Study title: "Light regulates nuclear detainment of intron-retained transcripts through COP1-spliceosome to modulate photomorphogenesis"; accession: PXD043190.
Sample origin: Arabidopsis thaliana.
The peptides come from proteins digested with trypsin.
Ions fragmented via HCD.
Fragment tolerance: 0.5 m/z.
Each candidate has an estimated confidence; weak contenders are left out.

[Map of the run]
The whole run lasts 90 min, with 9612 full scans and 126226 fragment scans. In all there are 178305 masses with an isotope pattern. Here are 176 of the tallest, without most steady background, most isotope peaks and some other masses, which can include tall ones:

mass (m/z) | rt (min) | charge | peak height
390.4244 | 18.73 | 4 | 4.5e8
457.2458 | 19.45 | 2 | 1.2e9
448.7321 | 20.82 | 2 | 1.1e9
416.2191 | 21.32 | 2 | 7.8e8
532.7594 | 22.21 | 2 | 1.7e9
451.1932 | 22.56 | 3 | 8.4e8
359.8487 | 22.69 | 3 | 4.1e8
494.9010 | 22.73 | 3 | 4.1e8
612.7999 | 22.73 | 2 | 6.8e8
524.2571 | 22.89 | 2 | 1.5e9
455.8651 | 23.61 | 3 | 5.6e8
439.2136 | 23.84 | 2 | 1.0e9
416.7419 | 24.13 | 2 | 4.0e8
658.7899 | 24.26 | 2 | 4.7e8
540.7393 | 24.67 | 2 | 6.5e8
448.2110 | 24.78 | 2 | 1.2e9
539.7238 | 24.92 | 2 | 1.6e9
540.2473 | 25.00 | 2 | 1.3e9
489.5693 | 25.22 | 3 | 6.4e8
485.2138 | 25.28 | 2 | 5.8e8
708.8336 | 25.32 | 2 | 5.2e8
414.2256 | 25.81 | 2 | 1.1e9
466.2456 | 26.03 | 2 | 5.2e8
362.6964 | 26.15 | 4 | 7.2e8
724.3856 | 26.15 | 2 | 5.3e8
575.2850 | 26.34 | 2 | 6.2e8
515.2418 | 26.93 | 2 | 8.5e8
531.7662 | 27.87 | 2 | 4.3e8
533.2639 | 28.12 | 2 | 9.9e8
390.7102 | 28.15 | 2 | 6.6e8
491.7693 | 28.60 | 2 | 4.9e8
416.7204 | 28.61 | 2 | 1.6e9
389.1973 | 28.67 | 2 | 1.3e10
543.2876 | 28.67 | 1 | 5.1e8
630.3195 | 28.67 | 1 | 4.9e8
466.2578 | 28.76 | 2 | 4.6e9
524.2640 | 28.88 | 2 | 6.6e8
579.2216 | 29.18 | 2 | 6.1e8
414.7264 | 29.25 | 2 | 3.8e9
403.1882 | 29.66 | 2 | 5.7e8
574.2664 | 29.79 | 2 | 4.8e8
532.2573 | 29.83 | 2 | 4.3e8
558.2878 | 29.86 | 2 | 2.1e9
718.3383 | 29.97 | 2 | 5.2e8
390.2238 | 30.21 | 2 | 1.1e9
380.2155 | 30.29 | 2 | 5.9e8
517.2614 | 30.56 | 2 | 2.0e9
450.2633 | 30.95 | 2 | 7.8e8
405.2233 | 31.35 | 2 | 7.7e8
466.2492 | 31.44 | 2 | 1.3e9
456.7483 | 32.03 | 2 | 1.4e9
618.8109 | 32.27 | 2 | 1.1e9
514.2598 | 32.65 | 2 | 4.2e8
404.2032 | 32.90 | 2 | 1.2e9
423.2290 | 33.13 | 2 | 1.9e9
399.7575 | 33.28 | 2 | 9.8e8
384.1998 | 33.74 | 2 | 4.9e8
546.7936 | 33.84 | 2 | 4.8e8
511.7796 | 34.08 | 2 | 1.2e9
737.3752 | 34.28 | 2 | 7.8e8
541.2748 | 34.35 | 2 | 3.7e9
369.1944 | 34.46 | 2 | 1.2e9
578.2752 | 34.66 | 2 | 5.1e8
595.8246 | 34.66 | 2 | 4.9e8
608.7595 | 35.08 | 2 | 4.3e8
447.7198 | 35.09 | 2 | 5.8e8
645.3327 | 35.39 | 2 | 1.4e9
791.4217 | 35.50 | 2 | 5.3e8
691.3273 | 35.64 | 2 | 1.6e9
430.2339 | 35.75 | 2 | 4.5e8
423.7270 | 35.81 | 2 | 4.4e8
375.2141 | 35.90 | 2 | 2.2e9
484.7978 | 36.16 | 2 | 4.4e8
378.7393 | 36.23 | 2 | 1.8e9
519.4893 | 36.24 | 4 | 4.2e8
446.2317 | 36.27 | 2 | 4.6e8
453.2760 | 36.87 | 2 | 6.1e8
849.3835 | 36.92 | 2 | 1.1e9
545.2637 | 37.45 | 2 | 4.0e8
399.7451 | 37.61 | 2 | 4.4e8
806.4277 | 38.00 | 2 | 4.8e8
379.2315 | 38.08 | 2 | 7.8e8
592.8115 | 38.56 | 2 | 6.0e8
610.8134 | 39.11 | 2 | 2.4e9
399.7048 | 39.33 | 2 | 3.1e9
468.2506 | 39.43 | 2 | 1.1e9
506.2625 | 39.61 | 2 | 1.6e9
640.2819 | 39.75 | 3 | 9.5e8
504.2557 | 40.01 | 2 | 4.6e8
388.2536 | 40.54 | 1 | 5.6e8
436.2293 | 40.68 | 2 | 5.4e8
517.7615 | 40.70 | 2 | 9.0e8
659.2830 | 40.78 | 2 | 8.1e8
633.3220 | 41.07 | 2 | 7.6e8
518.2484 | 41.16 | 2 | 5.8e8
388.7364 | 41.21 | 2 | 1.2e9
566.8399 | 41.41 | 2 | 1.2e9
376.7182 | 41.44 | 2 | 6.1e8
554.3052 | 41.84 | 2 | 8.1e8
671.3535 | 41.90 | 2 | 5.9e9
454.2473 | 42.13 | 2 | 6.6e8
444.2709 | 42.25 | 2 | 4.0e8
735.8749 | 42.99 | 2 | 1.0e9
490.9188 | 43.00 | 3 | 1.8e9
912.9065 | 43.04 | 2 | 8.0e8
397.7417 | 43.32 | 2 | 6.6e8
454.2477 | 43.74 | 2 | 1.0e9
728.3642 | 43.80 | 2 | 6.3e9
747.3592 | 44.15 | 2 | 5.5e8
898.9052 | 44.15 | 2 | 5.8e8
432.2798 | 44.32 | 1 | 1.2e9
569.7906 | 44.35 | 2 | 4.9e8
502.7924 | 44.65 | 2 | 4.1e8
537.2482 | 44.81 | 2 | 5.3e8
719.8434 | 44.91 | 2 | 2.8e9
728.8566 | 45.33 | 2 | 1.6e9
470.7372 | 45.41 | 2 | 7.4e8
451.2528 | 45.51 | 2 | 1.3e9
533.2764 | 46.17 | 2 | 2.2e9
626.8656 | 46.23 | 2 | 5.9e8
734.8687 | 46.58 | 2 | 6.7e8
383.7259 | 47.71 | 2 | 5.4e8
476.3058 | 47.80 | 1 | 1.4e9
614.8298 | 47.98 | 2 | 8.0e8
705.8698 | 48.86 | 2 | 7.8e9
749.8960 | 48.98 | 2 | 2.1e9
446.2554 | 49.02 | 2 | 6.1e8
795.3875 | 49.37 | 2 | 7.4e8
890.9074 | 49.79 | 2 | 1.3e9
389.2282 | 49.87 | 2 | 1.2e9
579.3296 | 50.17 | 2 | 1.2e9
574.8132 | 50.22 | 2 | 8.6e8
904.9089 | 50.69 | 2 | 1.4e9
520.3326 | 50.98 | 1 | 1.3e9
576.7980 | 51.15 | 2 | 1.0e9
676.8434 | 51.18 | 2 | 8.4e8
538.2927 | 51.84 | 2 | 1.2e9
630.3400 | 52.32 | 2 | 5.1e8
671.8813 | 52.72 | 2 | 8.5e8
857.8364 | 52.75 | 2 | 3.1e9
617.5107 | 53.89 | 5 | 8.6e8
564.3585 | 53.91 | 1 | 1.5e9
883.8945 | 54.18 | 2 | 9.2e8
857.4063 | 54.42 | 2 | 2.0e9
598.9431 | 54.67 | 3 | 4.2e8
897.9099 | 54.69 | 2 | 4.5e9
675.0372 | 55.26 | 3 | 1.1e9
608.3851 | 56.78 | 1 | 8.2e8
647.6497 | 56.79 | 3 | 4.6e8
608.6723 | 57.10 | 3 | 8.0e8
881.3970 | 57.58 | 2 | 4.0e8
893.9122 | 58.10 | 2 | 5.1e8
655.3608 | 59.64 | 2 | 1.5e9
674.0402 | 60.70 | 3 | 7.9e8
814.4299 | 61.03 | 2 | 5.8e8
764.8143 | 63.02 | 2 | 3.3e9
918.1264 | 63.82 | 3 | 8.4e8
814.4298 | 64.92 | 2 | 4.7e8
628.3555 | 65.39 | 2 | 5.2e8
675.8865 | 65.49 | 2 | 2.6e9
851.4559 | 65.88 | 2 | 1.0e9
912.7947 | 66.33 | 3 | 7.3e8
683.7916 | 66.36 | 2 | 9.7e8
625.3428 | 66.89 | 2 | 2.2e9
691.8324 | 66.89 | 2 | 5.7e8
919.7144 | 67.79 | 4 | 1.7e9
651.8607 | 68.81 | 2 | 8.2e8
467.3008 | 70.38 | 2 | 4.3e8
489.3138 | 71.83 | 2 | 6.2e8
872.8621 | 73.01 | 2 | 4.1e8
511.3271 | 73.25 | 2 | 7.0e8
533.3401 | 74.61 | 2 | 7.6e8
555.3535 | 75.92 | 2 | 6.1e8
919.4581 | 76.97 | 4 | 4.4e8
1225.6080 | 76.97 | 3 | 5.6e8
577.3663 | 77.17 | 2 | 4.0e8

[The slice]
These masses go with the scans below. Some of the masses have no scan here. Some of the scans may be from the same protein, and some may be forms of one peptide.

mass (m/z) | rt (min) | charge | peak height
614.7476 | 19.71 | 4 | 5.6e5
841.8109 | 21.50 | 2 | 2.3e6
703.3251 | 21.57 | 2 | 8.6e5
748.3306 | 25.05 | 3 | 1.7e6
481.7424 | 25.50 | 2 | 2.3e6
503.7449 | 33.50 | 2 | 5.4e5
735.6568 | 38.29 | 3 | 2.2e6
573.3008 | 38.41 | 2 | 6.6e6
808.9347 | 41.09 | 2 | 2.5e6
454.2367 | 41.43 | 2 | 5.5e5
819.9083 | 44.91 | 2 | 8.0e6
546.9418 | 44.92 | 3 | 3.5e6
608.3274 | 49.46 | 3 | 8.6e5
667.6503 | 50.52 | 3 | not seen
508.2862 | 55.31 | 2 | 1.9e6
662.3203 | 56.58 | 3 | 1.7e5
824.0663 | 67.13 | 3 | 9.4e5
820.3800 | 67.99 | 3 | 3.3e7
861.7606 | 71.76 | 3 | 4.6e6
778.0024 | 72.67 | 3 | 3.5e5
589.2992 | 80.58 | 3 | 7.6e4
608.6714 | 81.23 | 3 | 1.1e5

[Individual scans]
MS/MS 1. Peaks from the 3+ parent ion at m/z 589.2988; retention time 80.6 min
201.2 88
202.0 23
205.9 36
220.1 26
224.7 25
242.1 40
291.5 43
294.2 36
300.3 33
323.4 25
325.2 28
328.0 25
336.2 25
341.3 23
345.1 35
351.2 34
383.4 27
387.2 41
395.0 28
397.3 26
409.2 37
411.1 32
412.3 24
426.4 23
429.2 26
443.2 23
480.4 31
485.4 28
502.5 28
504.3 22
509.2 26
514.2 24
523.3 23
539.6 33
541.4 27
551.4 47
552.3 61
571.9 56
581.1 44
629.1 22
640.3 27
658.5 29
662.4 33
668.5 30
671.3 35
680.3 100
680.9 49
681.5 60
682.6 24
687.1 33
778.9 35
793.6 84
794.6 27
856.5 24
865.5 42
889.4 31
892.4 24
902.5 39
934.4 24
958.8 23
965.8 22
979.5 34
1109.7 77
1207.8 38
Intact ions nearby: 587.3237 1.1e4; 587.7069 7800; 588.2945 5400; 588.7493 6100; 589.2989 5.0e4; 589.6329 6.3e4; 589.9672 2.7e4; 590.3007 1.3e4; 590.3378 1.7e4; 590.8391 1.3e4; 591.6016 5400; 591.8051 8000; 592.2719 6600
What each peak is: {"680.3": "y6", "201.2": "b2", "793.6": "y7", "551.4": "y5", "902.5": "b9", "1207.8": "y11", "409.2": "y3", "294.2": "y2", "979.5": "y9", "480.4": "y4", "658.5": "b7", "541.4": "b6-H2O", "794.6": "y7 13C", "383.4": "b4-H2O", "640.3": "y12++ or b7-H2O", "397.3": "y7++"}
ID: SLISSAVEDALEAADFK [confident]

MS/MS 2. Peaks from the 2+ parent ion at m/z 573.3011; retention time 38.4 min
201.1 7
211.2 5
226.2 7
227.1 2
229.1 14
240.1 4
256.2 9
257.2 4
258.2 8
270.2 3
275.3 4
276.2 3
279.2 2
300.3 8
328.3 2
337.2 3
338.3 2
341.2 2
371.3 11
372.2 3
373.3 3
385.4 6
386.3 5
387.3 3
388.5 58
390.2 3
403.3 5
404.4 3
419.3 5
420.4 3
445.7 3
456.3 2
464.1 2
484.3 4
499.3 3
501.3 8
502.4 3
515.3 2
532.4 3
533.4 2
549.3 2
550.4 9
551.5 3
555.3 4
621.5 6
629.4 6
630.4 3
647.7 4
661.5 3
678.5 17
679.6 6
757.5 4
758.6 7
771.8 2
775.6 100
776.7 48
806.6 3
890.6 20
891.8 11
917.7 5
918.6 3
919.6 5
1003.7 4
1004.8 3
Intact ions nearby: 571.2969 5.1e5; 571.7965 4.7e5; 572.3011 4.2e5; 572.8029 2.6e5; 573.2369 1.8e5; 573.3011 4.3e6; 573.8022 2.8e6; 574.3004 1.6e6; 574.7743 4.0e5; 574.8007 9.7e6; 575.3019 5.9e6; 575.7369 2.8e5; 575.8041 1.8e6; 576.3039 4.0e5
What each peak is: {"775.6": "y7", "388.5": "y7++", "776.7": "y7 13C", "890.6": "y8", "678.5": "y6", "371.3": "b4", "891.8": "y8 13C", "256.2": "b3", "550.4": "y4", "621.5": "y5", "679.6": "y6 13C", "385.4": "y3-H2O", "403.3": "y3", "275.3": "y2", "757.5": "y7-H2O", "551.5": "y4 13C", "532.4": "y4-H2O", "661.5": "y6-NH3", "372.2": "b4 13C"}
ID: AALDPGAFQQK [confident]

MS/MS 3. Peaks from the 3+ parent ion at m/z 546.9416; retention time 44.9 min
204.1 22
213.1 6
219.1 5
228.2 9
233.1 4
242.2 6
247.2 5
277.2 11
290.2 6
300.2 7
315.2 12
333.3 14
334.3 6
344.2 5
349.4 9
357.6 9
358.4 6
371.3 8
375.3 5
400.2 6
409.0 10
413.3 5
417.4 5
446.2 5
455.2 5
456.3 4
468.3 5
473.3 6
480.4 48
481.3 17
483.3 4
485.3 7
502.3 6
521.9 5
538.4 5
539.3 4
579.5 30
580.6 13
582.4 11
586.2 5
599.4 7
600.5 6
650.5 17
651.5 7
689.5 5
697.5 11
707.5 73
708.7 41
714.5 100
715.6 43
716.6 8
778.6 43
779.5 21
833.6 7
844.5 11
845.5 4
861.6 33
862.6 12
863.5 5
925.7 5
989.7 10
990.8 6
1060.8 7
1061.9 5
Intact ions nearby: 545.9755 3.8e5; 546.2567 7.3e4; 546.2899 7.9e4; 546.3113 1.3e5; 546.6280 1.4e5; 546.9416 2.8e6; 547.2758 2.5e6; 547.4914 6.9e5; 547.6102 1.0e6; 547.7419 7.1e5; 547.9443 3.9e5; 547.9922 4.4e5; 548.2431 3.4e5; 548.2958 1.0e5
What each peak is: {"714.5": "b6", "707.5": "y7", "480.4": "y4", "778.6": "y8", "715.6": "b6 13C", "708.7": "y7 13C", "861.6": "b7", "579.5": "y5", "779.5": "y8 13C", "650.5": "y6", "481.3": "y4 13C", "333.3": "y3", "315.2": "y3-H2O", "862.6": "b7 13C", "697.5": "b6-NH3", "582.4": "b5-NH3", "844.5": "b7-NH3", "989.7": "b9", "371.3": "b3", "651.5": "y6 13C", "599.4": "b5", "1060.8": "b10", "485.3": "b4", "990.8": "b9 13C", "925.7": "y9", "1061.9": "b10 13C", "689.5": "y7-H2O", "845.5": "b7-NH3 13C"}
ID: KLENNDFAGAVFEGK [confident]

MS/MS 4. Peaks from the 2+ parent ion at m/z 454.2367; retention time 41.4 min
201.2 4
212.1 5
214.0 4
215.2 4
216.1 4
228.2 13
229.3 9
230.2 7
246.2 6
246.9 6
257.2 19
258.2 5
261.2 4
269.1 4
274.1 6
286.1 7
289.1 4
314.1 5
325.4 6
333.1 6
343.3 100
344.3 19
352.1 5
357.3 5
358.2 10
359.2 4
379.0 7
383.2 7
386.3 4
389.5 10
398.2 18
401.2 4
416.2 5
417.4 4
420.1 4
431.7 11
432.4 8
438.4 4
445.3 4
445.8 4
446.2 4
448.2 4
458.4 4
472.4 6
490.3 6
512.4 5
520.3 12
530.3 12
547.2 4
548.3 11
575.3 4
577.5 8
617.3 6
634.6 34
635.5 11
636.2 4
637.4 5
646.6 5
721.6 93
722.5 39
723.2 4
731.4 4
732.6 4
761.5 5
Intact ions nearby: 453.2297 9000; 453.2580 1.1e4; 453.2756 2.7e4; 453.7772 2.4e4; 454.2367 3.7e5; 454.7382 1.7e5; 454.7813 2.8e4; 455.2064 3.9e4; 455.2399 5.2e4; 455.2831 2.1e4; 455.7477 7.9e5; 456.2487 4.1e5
What each peak is: {"343.3": "y3", "721.6": "y7", "722.5": "y7 13C", "634.6": "y6", "228.2": "y2-H2O", "635.5": "y6 13C", "577.5": "y5", "274.1": "b2", "761.5": "b7"}
ID: WSGSFPVK [confident]

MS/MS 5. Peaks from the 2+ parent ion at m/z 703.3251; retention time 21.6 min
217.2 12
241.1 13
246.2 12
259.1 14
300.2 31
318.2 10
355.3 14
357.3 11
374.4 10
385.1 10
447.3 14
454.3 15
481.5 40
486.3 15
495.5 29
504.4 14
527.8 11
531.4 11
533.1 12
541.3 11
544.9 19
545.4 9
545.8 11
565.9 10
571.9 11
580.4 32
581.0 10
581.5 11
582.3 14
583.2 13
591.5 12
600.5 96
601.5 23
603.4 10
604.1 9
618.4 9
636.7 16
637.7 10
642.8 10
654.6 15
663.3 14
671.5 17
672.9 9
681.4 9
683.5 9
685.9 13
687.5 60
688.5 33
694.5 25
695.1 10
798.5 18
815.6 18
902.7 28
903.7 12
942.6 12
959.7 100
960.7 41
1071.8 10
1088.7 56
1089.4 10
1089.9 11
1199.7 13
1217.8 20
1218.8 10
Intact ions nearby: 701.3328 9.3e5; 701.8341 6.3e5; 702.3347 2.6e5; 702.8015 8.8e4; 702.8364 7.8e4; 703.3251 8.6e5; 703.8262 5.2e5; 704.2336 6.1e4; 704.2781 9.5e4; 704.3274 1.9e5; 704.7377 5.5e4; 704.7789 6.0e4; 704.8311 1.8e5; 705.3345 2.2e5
What each peak is: {"959.7": "y9", "600.5": "y5", "687.5": "y6", "1088.7": "y10", "960.7": "y9 13C", "688.5": "y6 13C", "300.2": "b3-H2O", "902.7": "y8", "694.5": "parent-H2O++", "601.5": "y5 13C", "1217.8": "y11", "798.5": "y7-NH3", "815.6": "y7", "447.3": "b4", "504.4": "b5", "1199.7": "y11-H2O", "903.7": "y8 13C", "942.6": "y9-NH3", "591.5": "b6", "1218.8": "y11 13C", "374.4": "y3"}
ID: TSEEGSQSPEQVK [confident]

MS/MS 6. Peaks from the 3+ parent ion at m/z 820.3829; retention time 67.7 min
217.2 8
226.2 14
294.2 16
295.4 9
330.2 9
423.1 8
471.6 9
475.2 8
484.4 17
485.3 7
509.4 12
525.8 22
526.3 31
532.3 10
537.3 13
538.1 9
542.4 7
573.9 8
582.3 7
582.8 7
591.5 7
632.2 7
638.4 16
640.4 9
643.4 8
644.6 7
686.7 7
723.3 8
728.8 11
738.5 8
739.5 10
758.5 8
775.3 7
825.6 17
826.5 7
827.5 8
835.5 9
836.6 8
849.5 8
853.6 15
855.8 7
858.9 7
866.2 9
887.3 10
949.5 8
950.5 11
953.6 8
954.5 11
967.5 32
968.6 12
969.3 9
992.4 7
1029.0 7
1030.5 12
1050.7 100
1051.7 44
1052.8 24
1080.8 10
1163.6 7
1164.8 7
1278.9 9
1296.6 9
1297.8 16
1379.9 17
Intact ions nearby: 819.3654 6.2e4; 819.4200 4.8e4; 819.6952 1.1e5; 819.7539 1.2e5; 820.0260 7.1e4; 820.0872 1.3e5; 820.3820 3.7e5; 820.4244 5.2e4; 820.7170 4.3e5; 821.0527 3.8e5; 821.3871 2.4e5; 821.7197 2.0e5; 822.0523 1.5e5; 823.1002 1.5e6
What each peak is: {"1050.7": "y8", "1051.7": "y8 13C", "967.5": "b8", "1379.9": "y11", "825.6": "y6", "638.4": "b5", "294.2": "y2", "853.6": "b7", "968.6": "b8 13C", "509.4": "b4", "954.5": "b16++", "950.5": "b8-NH3", "1080.8": "b9", "835.5": "b7-H2O", "1296.6": "b11", "1278.9": "y10", "953.6": "y7", "738.5": "y5", "949.5": "b8-H2O", "591.5": "b10++", "826.5": "y6 13C"}
ID: TPFYESQNLTDLPQSWEEFK [confident]

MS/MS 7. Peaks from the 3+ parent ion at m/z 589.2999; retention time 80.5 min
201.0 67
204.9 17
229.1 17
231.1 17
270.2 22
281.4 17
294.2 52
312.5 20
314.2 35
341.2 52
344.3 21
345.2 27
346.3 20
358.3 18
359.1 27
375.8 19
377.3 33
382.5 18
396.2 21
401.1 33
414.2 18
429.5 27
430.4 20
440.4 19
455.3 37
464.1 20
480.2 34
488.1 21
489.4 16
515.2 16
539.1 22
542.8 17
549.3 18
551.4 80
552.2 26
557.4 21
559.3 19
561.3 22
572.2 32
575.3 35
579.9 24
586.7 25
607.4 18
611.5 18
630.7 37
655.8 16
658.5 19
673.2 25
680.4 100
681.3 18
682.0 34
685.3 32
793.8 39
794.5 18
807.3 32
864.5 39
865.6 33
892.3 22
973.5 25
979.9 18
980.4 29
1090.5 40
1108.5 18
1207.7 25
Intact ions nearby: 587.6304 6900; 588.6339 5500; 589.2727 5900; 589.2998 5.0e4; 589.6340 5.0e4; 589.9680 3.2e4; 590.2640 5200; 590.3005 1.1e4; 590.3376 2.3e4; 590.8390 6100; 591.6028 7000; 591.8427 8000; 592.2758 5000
The same precursor as scan 1 and at about the same time. Recurring here: that scan's b2, b7, y2, y4, y5, y6 and y11.
What each peak is: {"680.4": "y6", "551.4": "y5", "201.0": "b2", "294.2": "y2", "864.5": "y8", "314.2": "b3", "480.2": "y4", "401.1": "b4", "552.2": "y5 13C", "1207.7": "y11", "973.5": "b10", "658.5": "b7", "559.3": "b6", "681.3": "y6 13C", "1108.5": "y10"}
ID: SLISSAVEDALEAADFK [confident]

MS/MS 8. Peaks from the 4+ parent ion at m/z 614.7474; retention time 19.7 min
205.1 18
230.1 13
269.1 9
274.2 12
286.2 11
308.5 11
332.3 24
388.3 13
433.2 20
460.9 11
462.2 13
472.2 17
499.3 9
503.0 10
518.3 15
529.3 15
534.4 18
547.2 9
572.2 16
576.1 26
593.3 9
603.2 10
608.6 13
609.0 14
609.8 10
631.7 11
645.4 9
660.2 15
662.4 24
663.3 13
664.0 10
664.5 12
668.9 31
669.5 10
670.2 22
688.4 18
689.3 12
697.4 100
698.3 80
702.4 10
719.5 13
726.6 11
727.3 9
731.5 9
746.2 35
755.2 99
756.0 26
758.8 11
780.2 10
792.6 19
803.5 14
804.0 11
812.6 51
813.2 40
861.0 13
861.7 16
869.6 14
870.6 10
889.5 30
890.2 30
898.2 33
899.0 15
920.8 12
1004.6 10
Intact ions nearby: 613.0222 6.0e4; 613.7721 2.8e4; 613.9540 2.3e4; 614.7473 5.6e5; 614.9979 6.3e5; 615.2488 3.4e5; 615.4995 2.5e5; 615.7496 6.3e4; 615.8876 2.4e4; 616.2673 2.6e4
What each peak is: {"697.4": "y13++", "755.2": "y14++", "812.6": "y15++", "898.2": "y17++", "668.9": "y12++", "332.3": "y3", "662.4": "b9", "433.2": "b6", "534.4": "y5", "529.3": "b8-H2O", "869.6": "y16++", "663.3": "b9 13C", "462.2": "a7", "547.2": "b8"}
ID: FGGGGGGGDGNDDGGEDDKEESDGKK [confident]

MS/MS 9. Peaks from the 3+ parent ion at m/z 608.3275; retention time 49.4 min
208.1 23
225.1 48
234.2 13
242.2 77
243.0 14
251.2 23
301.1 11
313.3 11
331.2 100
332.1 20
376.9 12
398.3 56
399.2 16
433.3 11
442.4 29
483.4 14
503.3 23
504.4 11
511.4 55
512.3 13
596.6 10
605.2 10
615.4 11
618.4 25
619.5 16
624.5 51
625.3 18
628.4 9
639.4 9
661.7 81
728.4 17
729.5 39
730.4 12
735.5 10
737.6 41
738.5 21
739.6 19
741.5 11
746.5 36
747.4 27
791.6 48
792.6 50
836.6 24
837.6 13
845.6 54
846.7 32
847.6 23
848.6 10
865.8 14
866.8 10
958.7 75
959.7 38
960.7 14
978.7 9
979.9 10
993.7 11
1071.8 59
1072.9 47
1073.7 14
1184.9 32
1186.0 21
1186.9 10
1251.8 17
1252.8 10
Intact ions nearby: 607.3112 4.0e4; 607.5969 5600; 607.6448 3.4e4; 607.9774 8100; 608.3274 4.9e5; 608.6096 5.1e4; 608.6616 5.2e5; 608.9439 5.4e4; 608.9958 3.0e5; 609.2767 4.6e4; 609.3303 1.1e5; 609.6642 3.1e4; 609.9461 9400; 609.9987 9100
What each peak is: {"331.2": "y3", "661.7": "y12++", "242.2": "b2", "958.7": "y9", "1071.8": "y10", "845.6": "y8", "791.6": "y14++", "1072.9": "y10 13C", "729.5": "y7-NH3", "959.7": "y9 13C", "746.5": "y7", "1184.9": "y11", "846.7": "y8 13C", "618.4": "y6", "503.3": "y5", "1186.0": "y11 13C", "865.8": "b7", "376.9": "b6++", "730.4": "y7-NH3 13C", "735.5": "b6-NH3", "866.8": "b7 13C", "639.4": "b5", "978.7": "b8"}
ID: LQPYHLIIVQDGDPSK [confident]

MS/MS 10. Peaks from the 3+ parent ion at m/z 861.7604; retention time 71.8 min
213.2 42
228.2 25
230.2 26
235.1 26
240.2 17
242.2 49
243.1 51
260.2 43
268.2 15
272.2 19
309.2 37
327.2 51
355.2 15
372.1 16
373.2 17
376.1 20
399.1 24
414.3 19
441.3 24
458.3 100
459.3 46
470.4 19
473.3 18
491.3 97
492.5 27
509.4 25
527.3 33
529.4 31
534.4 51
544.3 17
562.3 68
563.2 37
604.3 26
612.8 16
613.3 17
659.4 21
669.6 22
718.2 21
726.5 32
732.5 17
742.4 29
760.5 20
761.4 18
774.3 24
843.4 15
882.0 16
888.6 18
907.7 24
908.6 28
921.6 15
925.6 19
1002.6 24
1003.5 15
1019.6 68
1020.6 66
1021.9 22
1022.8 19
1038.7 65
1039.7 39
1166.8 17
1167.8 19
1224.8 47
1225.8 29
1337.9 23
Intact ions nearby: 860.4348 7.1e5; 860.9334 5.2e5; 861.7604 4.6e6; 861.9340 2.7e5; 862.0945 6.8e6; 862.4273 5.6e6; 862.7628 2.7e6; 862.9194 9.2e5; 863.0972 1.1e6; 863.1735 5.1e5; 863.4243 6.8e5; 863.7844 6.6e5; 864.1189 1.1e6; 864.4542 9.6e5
What each peak is: {"458.3": "y4", "1019.6": "y9", "1038.7": "b11", "242.2": "y2-H2O", "1224.8": "b12", "260.2": "y2", "1039.7": "b11 13C", "726.5": "b14++", "529.4": "y5", "1225.8": "b12 13C", "1002.6": "y9-NH3", "1337.9": "b13", "669.6": "b13++", "925.6": "b10", "613.3": "b12++", "373.2": "b4", "1003.5": "y9-NH3 13C", "268.2": "b3-H2O", "355.2": "b4-H2O"}
ID: EGVSTAVSHGLWLNIPDYDAPTQL [probable]

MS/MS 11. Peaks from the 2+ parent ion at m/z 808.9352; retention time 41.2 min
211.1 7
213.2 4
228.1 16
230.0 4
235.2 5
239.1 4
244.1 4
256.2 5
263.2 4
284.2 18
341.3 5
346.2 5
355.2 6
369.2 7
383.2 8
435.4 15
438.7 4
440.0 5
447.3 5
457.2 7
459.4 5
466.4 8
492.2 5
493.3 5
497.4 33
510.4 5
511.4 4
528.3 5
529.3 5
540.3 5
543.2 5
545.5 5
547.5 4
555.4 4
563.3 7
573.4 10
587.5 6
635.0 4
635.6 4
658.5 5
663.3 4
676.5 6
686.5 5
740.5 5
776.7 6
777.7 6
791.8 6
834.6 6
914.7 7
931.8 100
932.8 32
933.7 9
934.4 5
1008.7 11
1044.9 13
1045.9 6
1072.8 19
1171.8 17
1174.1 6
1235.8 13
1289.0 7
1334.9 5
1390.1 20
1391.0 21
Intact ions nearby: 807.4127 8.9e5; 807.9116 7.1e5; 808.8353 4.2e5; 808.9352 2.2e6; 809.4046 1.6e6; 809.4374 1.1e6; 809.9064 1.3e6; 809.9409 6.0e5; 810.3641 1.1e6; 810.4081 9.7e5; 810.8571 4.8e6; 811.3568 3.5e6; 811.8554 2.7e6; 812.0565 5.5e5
What each peak is: {"931.8": "y8", "932.8": "y8 13C", "1391.0": "y12 13C", "1390.1": "y12", "228.1": "b2", "435.4": "y3", "1044.9": "y9", "573.4": "b5", "466.4": "y8++", "563.3": "y4", "1289.0": "y11", "914.7": "y8-NH3", "1045.9": "y9 13C", "676.5": "y5", "587.5": "y10++", "834.6": "y7", "686.5": "b6", "555.4": "b5-H2O"}
ID: VQTDEIPSAIKPYR [confident]

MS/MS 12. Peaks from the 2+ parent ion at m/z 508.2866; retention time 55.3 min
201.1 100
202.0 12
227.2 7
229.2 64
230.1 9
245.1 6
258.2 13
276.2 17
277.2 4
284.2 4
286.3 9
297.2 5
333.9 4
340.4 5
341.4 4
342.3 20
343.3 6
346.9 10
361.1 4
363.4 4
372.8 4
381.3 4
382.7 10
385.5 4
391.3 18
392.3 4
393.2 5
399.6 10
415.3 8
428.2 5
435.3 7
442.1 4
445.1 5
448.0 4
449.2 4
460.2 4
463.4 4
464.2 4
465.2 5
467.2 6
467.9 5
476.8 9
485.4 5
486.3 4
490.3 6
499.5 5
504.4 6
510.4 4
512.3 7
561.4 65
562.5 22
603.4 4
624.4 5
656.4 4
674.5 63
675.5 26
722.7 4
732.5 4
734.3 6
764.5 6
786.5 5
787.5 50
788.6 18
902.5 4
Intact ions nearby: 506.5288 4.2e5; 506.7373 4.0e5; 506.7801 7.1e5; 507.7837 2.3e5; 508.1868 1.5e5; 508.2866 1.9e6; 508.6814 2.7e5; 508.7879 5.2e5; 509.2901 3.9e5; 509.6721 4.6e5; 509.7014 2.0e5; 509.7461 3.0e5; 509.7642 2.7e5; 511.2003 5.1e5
What each peak is: {"201.1": "a2", "561.4": "y5", "229.2": "b2", "674.5": "y6", "787.5": "y7", "675.5": "y6 13C", "562.5": "y5 13C", "342.3": "b3", "391.3": "y3", "788.6": "y7 13C", "276.2": "y2", "258.2": "y2-H2O", "512.3": "b5", "504.4": "y4", "392.3": "y3 13C", "656.4": "y6-H2O"}
ID: DLLLGIDEK [confident]

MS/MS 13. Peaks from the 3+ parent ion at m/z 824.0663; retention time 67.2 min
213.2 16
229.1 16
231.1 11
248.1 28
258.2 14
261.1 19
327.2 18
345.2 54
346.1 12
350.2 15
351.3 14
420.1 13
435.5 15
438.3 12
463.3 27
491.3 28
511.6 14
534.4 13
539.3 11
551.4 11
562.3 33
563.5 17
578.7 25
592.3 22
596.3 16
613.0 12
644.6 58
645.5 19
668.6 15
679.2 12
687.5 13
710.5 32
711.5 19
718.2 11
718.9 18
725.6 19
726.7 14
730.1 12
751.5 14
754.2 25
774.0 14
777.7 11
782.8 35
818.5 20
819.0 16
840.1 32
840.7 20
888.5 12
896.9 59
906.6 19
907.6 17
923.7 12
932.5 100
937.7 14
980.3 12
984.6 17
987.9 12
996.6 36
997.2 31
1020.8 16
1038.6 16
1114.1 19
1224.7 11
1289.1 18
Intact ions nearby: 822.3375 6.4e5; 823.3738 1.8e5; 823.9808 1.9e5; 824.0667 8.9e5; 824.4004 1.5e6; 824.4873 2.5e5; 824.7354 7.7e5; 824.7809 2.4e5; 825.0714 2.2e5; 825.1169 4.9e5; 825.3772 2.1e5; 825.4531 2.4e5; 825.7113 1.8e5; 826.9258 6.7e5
Relative to scan 10, this peptide measures about 113.08 Da lighter. The peaks in common include scan 10's b11, b12 and b12++. Shifted by that mass: scan 10's y4 to 345.2 (y3 here), y9 to 906.6 (y8 here).
What each peak is: {"644.6": "b7", "345.2": "y3", "782.8": "b15++", "248.1": "y2", "463.3": "b10++", "818.5": "parent-H2O+++", "906.6": "y8", "645.5": "b7 13C", "327.2": "y3-H2O", "1038.6": "b11", "258.2": "a3", "613.0": "b12++", "1224.7": "b12"}
ID: EGVSTAVSHGLWLNIPDYDAPTQ [probable]

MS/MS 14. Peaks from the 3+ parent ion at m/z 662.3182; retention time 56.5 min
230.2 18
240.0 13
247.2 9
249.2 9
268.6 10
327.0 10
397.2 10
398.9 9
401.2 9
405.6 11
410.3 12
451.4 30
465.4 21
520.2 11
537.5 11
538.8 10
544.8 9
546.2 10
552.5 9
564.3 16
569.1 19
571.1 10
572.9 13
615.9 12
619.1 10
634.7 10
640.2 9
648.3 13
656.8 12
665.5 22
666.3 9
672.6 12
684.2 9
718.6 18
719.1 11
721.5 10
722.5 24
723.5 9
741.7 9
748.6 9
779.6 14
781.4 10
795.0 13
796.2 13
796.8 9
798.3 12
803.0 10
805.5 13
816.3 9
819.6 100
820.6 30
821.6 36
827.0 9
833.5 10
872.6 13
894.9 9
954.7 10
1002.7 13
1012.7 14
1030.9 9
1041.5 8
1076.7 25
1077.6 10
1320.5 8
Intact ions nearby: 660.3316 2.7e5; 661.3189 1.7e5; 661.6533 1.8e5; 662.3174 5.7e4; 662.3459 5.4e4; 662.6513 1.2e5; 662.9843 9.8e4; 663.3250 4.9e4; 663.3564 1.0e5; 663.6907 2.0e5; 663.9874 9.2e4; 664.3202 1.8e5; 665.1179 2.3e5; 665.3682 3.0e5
What each peak is: {"819.6": "y7", "451.4": "y3", "820.6": "y7 13C", "1076.7": "y9", "722.5": "y6", "665.5": "y5", "230.2": "b2", "410.3": "y7++", "656.8": "parent-H2O+++", "1077.6": "y9 13C", "538.8": "y9++", "723.5": "y6 13C"}
ID: NDSGYQMIEQPGTIYLR [confident]

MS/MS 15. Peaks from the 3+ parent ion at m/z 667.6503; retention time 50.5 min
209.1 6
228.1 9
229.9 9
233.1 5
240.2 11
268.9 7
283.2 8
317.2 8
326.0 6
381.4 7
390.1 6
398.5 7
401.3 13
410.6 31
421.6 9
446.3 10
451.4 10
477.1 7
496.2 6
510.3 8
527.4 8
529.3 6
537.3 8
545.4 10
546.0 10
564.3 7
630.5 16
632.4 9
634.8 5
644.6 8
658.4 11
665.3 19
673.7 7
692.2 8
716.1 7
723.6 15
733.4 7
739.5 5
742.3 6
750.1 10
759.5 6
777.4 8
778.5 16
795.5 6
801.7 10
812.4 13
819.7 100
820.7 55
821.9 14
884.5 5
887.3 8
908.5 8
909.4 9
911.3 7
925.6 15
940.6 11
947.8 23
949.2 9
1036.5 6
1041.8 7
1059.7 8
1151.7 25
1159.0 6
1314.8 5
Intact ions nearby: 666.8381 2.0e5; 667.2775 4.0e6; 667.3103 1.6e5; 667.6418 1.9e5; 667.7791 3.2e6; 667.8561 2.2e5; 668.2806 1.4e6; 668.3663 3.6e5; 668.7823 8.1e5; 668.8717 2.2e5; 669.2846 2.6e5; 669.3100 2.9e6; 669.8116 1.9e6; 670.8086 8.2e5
Against scan 14, the neutral mass is about 16.00 Da heavier. The peaks in common include that scan's y3, y7 and y7++.
What each peak is: {"819.7": "y7", "820.7": "y7 13C", "410.6": "y7++", "947.8": "y8", "665.3": "b6 or y5", "925.6": "b8", "812.4": "b7", "451.4": "y3", "801.7": "y7-H2O", "537.3": "b5", "908.5": "b8-NH3", "317.2": "b3", "1059.7": "y9-NH3", "564.3": "y4", "1036.5": "b9-H2O"}
ID: NDSGYQM[Oxidation]IEQPGTIYLR [confident]

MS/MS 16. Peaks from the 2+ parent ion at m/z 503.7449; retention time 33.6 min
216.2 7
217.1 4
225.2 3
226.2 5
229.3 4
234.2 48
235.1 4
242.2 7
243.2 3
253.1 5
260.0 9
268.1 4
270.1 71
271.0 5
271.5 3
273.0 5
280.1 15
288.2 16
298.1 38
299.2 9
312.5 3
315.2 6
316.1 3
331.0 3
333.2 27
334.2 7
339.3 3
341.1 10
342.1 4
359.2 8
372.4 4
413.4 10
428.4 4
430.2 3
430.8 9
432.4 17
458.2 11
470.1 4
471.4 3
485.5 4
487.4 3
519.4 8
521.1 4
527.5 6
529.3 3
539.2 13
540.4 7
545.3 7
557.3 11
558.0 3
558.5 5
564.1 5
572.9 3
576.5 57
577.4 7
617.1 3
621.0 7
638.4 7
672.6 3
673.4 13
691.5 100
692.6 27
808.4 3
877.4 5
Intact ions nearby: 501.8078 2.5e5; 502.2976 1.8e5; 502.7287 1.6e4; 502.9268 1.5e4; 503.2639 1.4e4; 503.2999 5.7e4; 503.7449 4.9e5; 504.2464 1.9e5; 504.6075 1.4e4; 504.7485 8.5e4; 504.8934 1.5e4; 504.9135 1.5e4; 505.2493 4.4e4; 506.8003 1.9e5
What each peak is: {"691.5": "y7", "576.5": "y6", "234.2": "y2", "298.1": "b2-H2O", "692.6": "y7 13C", "333.2": "y3", "432.4": "y4", "288.2": "a2", "673.4": "y7-H2O", "557.3": "b5-H2O", "413.4": "b3-H2O", "519.4": "y5", "216.2": "y2-H2O", "577.4": "y6 13C", "315.2": "y3-H2O", "877.4": "y8"}
ID: EWDGSVVSK [confident]

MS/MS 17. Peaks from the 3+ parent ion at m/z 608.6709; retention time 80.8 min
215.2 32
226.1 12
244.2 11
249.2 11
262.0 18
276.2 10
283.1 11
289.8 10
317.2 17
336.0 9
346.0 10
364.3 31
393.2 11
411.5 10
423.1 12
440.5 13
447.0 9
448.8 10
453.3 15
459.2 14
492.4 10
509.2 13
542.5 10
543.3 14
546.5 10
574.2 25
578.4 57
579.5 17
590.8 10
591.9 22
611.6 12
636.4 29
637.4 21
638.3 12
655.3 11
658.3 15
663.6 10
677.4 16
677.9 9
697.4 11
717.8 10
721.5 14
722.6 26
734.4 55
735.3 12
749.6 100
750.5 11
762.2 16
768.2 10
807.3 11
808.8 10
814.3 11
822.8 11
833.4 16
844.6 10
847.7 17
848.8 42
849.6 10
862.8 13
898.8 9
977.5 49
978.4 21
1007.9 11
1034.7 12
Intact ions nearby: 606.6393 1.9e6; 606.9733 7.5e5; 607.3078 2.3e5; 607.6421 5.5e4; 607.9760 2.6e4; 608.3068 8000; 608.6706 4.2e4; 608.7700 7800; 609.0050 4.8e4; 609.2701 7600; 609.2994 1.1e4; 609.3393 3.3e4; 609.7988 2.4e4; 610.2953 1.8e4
What each peak is: -
ID: unassigned

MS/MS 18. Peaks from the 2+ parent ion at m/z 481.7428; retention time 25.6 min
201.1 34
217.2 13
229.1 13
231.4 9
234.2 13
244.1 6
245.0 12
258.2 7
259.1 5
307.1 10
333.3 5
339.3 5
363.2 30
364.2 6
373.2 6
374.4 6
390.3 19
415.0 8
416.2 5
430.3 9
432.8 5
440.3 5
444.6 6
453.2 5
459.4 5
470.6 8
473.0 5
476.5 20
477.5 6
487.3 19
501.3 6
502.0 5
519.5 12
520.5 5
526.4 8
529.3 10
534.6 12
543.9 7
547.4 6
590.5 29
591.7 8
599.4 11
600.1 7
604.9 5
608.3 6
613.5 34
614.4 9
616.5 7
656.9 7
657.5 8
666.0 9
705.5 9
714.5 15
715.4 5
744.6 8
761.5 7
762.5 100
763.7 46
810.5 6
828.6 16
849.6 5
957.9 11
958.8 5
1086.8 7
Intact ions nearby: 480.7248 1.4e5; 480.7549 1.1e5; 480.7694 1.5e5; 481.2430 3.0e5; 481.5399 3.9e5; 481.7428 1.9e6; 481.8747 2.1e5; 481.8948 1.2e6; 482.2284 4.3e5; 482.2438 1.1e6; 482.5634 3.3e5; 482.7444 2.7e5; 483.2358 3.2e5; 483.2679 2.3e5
What each peak is: {"762.5": "y8", "201.1": "b2", "590.5": "y6", "390.3": "y4", "217.2": "y2-NH3", "234.2": "y2", "519.5": "y5", "705.5": "y7", "258.2": "b3", "501.3": "y5-H2O", "333.3": "y3", "520.5": "y5 13C", "473.0": "parent-H2O++"}
ID: SLGDAEGVSK [confident]

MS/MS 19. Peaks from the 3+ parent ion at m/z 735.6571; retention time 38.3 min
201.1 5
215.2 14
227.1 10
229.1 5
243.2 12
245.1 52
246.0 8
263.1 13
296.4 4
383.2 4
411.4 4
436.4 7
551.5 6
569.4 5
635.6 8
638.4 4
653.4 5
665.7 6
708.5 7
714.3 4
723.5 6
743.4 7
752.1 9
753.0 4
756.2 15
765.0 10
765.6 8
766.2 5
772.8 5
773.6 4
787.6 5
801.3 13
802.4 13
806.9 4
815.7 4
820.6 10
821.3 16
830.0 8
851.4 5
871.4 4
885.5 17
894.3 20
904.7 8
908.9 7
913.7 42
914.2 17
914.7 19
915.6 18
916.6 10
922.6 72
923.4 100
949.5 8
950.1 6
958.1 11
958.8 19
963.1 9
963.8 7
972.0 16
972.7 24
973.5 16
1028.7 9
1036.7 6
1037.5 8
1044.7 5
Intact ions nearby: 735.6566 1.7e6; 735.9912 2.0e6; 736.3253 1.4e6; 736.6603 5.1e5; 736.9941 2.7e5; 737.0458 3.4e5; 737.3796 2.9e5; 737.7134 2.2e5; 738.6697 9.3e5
What each peak is: {"923.4": "y17-H2O++", "922.6": "b17++", "245.1": "y2-H2O", "913.7": "b17-H2O++", "894.3": "b16++", "972.0": "b18++", "215.2": "a2 or b4++", "263.1": "y2", "243.2": "b2", "765.0": "b14++", "820.6": "b15-H2O++", "963.1": "b18-H2O++", "1036.7": "b19++", "653.4": "b6"}
ID: ELVSSHFDSGRPTDEEGVED [likely]

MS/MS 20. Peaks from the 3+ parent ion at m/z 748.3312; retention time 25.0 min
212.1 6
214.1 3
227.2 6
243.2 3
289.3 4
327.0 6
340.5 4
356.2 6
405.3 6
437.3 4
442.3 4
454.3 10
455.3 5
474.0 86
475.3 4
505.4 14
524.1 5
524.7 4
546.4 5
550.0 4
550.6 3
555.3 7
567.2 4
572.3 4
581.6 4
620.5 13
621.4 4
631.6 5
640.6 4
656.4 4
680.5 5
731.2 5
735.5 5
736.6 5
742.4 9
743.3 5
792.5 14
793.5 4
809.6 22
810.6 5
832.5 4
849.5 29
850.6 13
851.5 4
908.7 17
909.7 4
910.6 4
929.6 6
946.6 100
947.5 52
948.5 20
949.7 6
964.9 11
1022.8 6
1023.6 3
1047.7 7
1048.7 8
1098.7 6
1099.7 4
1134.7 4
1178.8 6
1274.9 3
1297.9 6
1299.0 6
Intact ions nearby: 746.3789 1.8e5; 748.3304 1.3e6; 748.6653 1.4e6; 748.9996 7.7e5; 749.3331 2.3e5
What each peak is: {"946.6": "y9", "474.0": "y9++", "947.5": "y9 13C", "849.5": "y8", "809.6": "b7", "908.7": "b8", "792.5": "y7", "505.4": "y4", "850.6": "y8 13C", "620.5": "y5", "454.3": "b4", "742.4": "parent-H2O+++", "1047.7": "y10", "1297.9": "b12", "1299.0": "b12 13C", "1022.8": "b9", "929.6": "y9-NH3", "810.6": "b7 13C", "680.5": "b6", "735.5": "y6", "909.7": "b8 13C", "524.7": "y10++", "793.5": "y7 13C", "289.3": "y2", "621.4": "y5 13C", "832.5": "y8-NH3", "1134.7": "y11", "340.5": "b3", "243.2": "b2", "1023.6": "b9 13C"}
ID: KNPNPEEVNSSTPGGDDSENR [confident]

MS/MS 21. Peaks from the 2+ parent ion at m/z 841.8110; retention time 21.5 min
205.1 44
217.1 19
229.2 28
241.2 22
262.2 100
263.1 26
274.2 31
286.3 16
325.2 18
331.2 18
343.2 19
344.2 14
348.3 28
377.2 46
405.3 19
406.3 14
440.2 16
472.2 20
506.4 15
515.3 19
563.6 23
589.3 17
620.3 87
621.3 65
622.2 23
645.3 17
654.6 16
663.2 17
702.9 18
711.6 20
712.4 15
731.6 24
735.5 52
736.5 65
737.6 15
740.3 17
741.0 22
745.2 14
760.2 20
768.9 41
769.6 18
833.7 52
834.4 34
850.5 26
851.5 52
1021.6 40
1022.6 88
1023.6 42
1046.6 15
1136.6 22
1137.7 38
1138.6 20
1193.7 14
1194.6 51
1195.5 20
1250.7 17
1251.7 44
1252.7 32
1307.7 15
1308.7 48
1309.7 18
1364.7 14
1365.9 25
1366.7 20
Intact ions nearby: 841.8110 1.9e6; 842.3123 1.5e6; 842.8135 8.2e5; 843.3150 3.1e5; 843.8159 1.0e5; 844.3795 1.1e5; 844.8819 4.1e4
What each peak is: {"262.2": "y2 or b3", "620.3": "y6", "735.5": "y7", "377.2": "y3", "205.1": "b2", "1021.6": "y10", "348.3": "a5", "850.5": "y8", "1136.6": "y11", "711.6": "y16++", "472.2": "b7-H2O", "405.3": "a6", "1250.7": "y13", "654.6": "y14++", "506.4": "y4", "1307.7": "y14", "1046.6": "b13-NH3", "1364.7": "y15", "1193.7": "y12"}
ID: FGGGGGGGDGNDDGGEDDK [confident]

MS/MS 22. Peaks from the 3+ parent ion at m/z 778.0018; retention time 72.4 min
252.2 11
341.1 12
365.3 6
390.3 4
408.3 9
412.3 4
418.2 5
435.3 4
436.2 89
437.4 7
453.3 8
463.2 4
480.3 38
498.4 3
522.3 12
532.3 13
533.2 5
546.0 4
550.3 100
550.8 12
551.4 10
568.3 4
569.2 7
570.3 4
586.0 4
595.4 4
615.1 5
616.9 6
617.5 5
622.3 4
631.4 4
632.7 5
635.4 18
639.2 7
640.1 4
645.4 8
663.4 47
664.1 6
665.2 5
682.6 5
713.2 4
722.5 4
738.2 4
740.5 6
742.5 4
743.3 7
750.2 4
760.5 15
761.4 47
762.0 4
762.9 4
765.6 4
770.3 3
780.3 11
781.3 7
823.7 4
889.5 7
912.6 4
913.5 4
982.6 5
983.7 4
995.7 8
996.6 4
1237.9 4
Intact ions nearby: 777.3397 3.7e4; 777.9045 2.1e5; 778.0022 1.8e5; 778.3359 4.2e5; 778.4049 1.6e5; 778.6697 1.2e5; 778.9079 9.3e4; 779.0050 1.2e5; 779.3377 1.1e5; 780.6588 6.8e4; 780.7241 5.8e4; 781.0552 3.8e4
What each peak is: -
ID: unidentified

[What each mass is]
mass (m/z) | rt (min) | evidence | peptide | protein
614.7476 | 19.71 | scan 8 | FGGGGGGGDGNDDGGEDDKEESDGKK | FAX2
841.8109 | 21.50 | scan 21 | FGGGGGGGDGNDDGGEDDK | FAX2
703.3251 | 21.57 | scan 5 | TSEEGSQSPEQVK | NIG (A0A178V2M7)
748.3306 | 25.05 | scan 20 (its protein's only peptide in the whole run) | KNPNPEEVNSSTPGGDDSENR | REM19 (rests on one peptide)
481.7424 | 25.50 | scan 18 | SLGDAEGVSK | At3g15980
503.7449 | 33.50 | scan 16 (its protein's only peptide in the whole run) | EWDGSVVSK | U1-type domain-containing protein (A0A5S9WJE2) (rests on one peptide)
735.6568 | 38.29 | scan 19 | ELVSSHFDSGRPTDEEGVED (uncertain) | At3g15980, if the peptide is right
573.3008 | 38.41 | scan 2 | AALDPGAFQQK | BETAA-AD
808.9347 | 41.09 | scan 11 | VQTDEIPSAIKPYR | RPL10
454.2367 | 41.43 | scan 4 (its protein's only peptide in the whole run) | WSGSFPVK | hypothetical protein (A0A7G2EJ78) (rests on one peptide)
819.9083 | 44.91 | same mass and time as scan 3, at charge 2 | KLENNDFAGAVFEGK | RPL10
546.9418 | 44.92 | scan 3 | KLENNDFAGAVFEGK | RPL10
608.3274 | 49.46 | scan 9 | LQPYHLIIVQDGDPSK | RGP1 (or a close relative)
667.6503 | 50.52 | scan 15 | NDSGYQM[Oxidation]IEQPGTIYLR | ycf2-A
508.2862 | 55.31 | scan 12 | DLLLGIDEK | BETAA-AD
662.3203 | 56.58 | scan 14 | NDSGYQMIEQPGTIYLR | ycf2-A
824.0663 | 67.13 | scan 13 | EGVSTAVSHGLWLNIPDYDAPTQ | RGP1 (or a close relative)
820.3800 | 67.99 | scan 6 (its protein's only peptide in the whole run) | TPFYESQNLTDLPQSWEEFK | Photolyase/cryptochrome alpha/beta domain-containing protein (A0A5S9XVP4) (rests on one peptide)
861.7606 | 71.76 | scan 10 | EGVSTAVSHGLWLNIPDYDAPTQL | RGP1 (or a close relative)
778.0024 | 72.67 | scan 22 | unknown | -
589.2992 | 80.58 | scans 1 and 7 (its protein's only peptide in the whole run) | SLISSAVEDALEAADFK | At1g48650 (rests on one peptide)
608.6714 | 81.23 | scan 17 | unknown | -

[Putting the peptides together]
- Scans 2 and 12: 2 peptides of Beta-adaptin-like protein A (BETAA-AD, Q9LDK9). These scans cover residues 641-649 and 725-735 of its 841 residues.
- Scans 3 and 11: 2 peptides of Large ribosomal subunit protein uL10c (RPL10, Q9FY50). These scans cover residues 124-137 and 144-158 of its 220 residues.
- Scans 8 and 21: 2 peptides of Protein FATTY ACID EXPORT 2, chloroplastic (FAX2, Q94A32). These scans cover residues 105-130 of its 240 residues.
- Scans 9, 10 and 13: 3 peptides of UDP-arabinopyranose mutase 1 (RGP1, Q9SRT9). These scans cover residues 42-57 and 166-189 of its 357 residues. Each could also come from a close relative.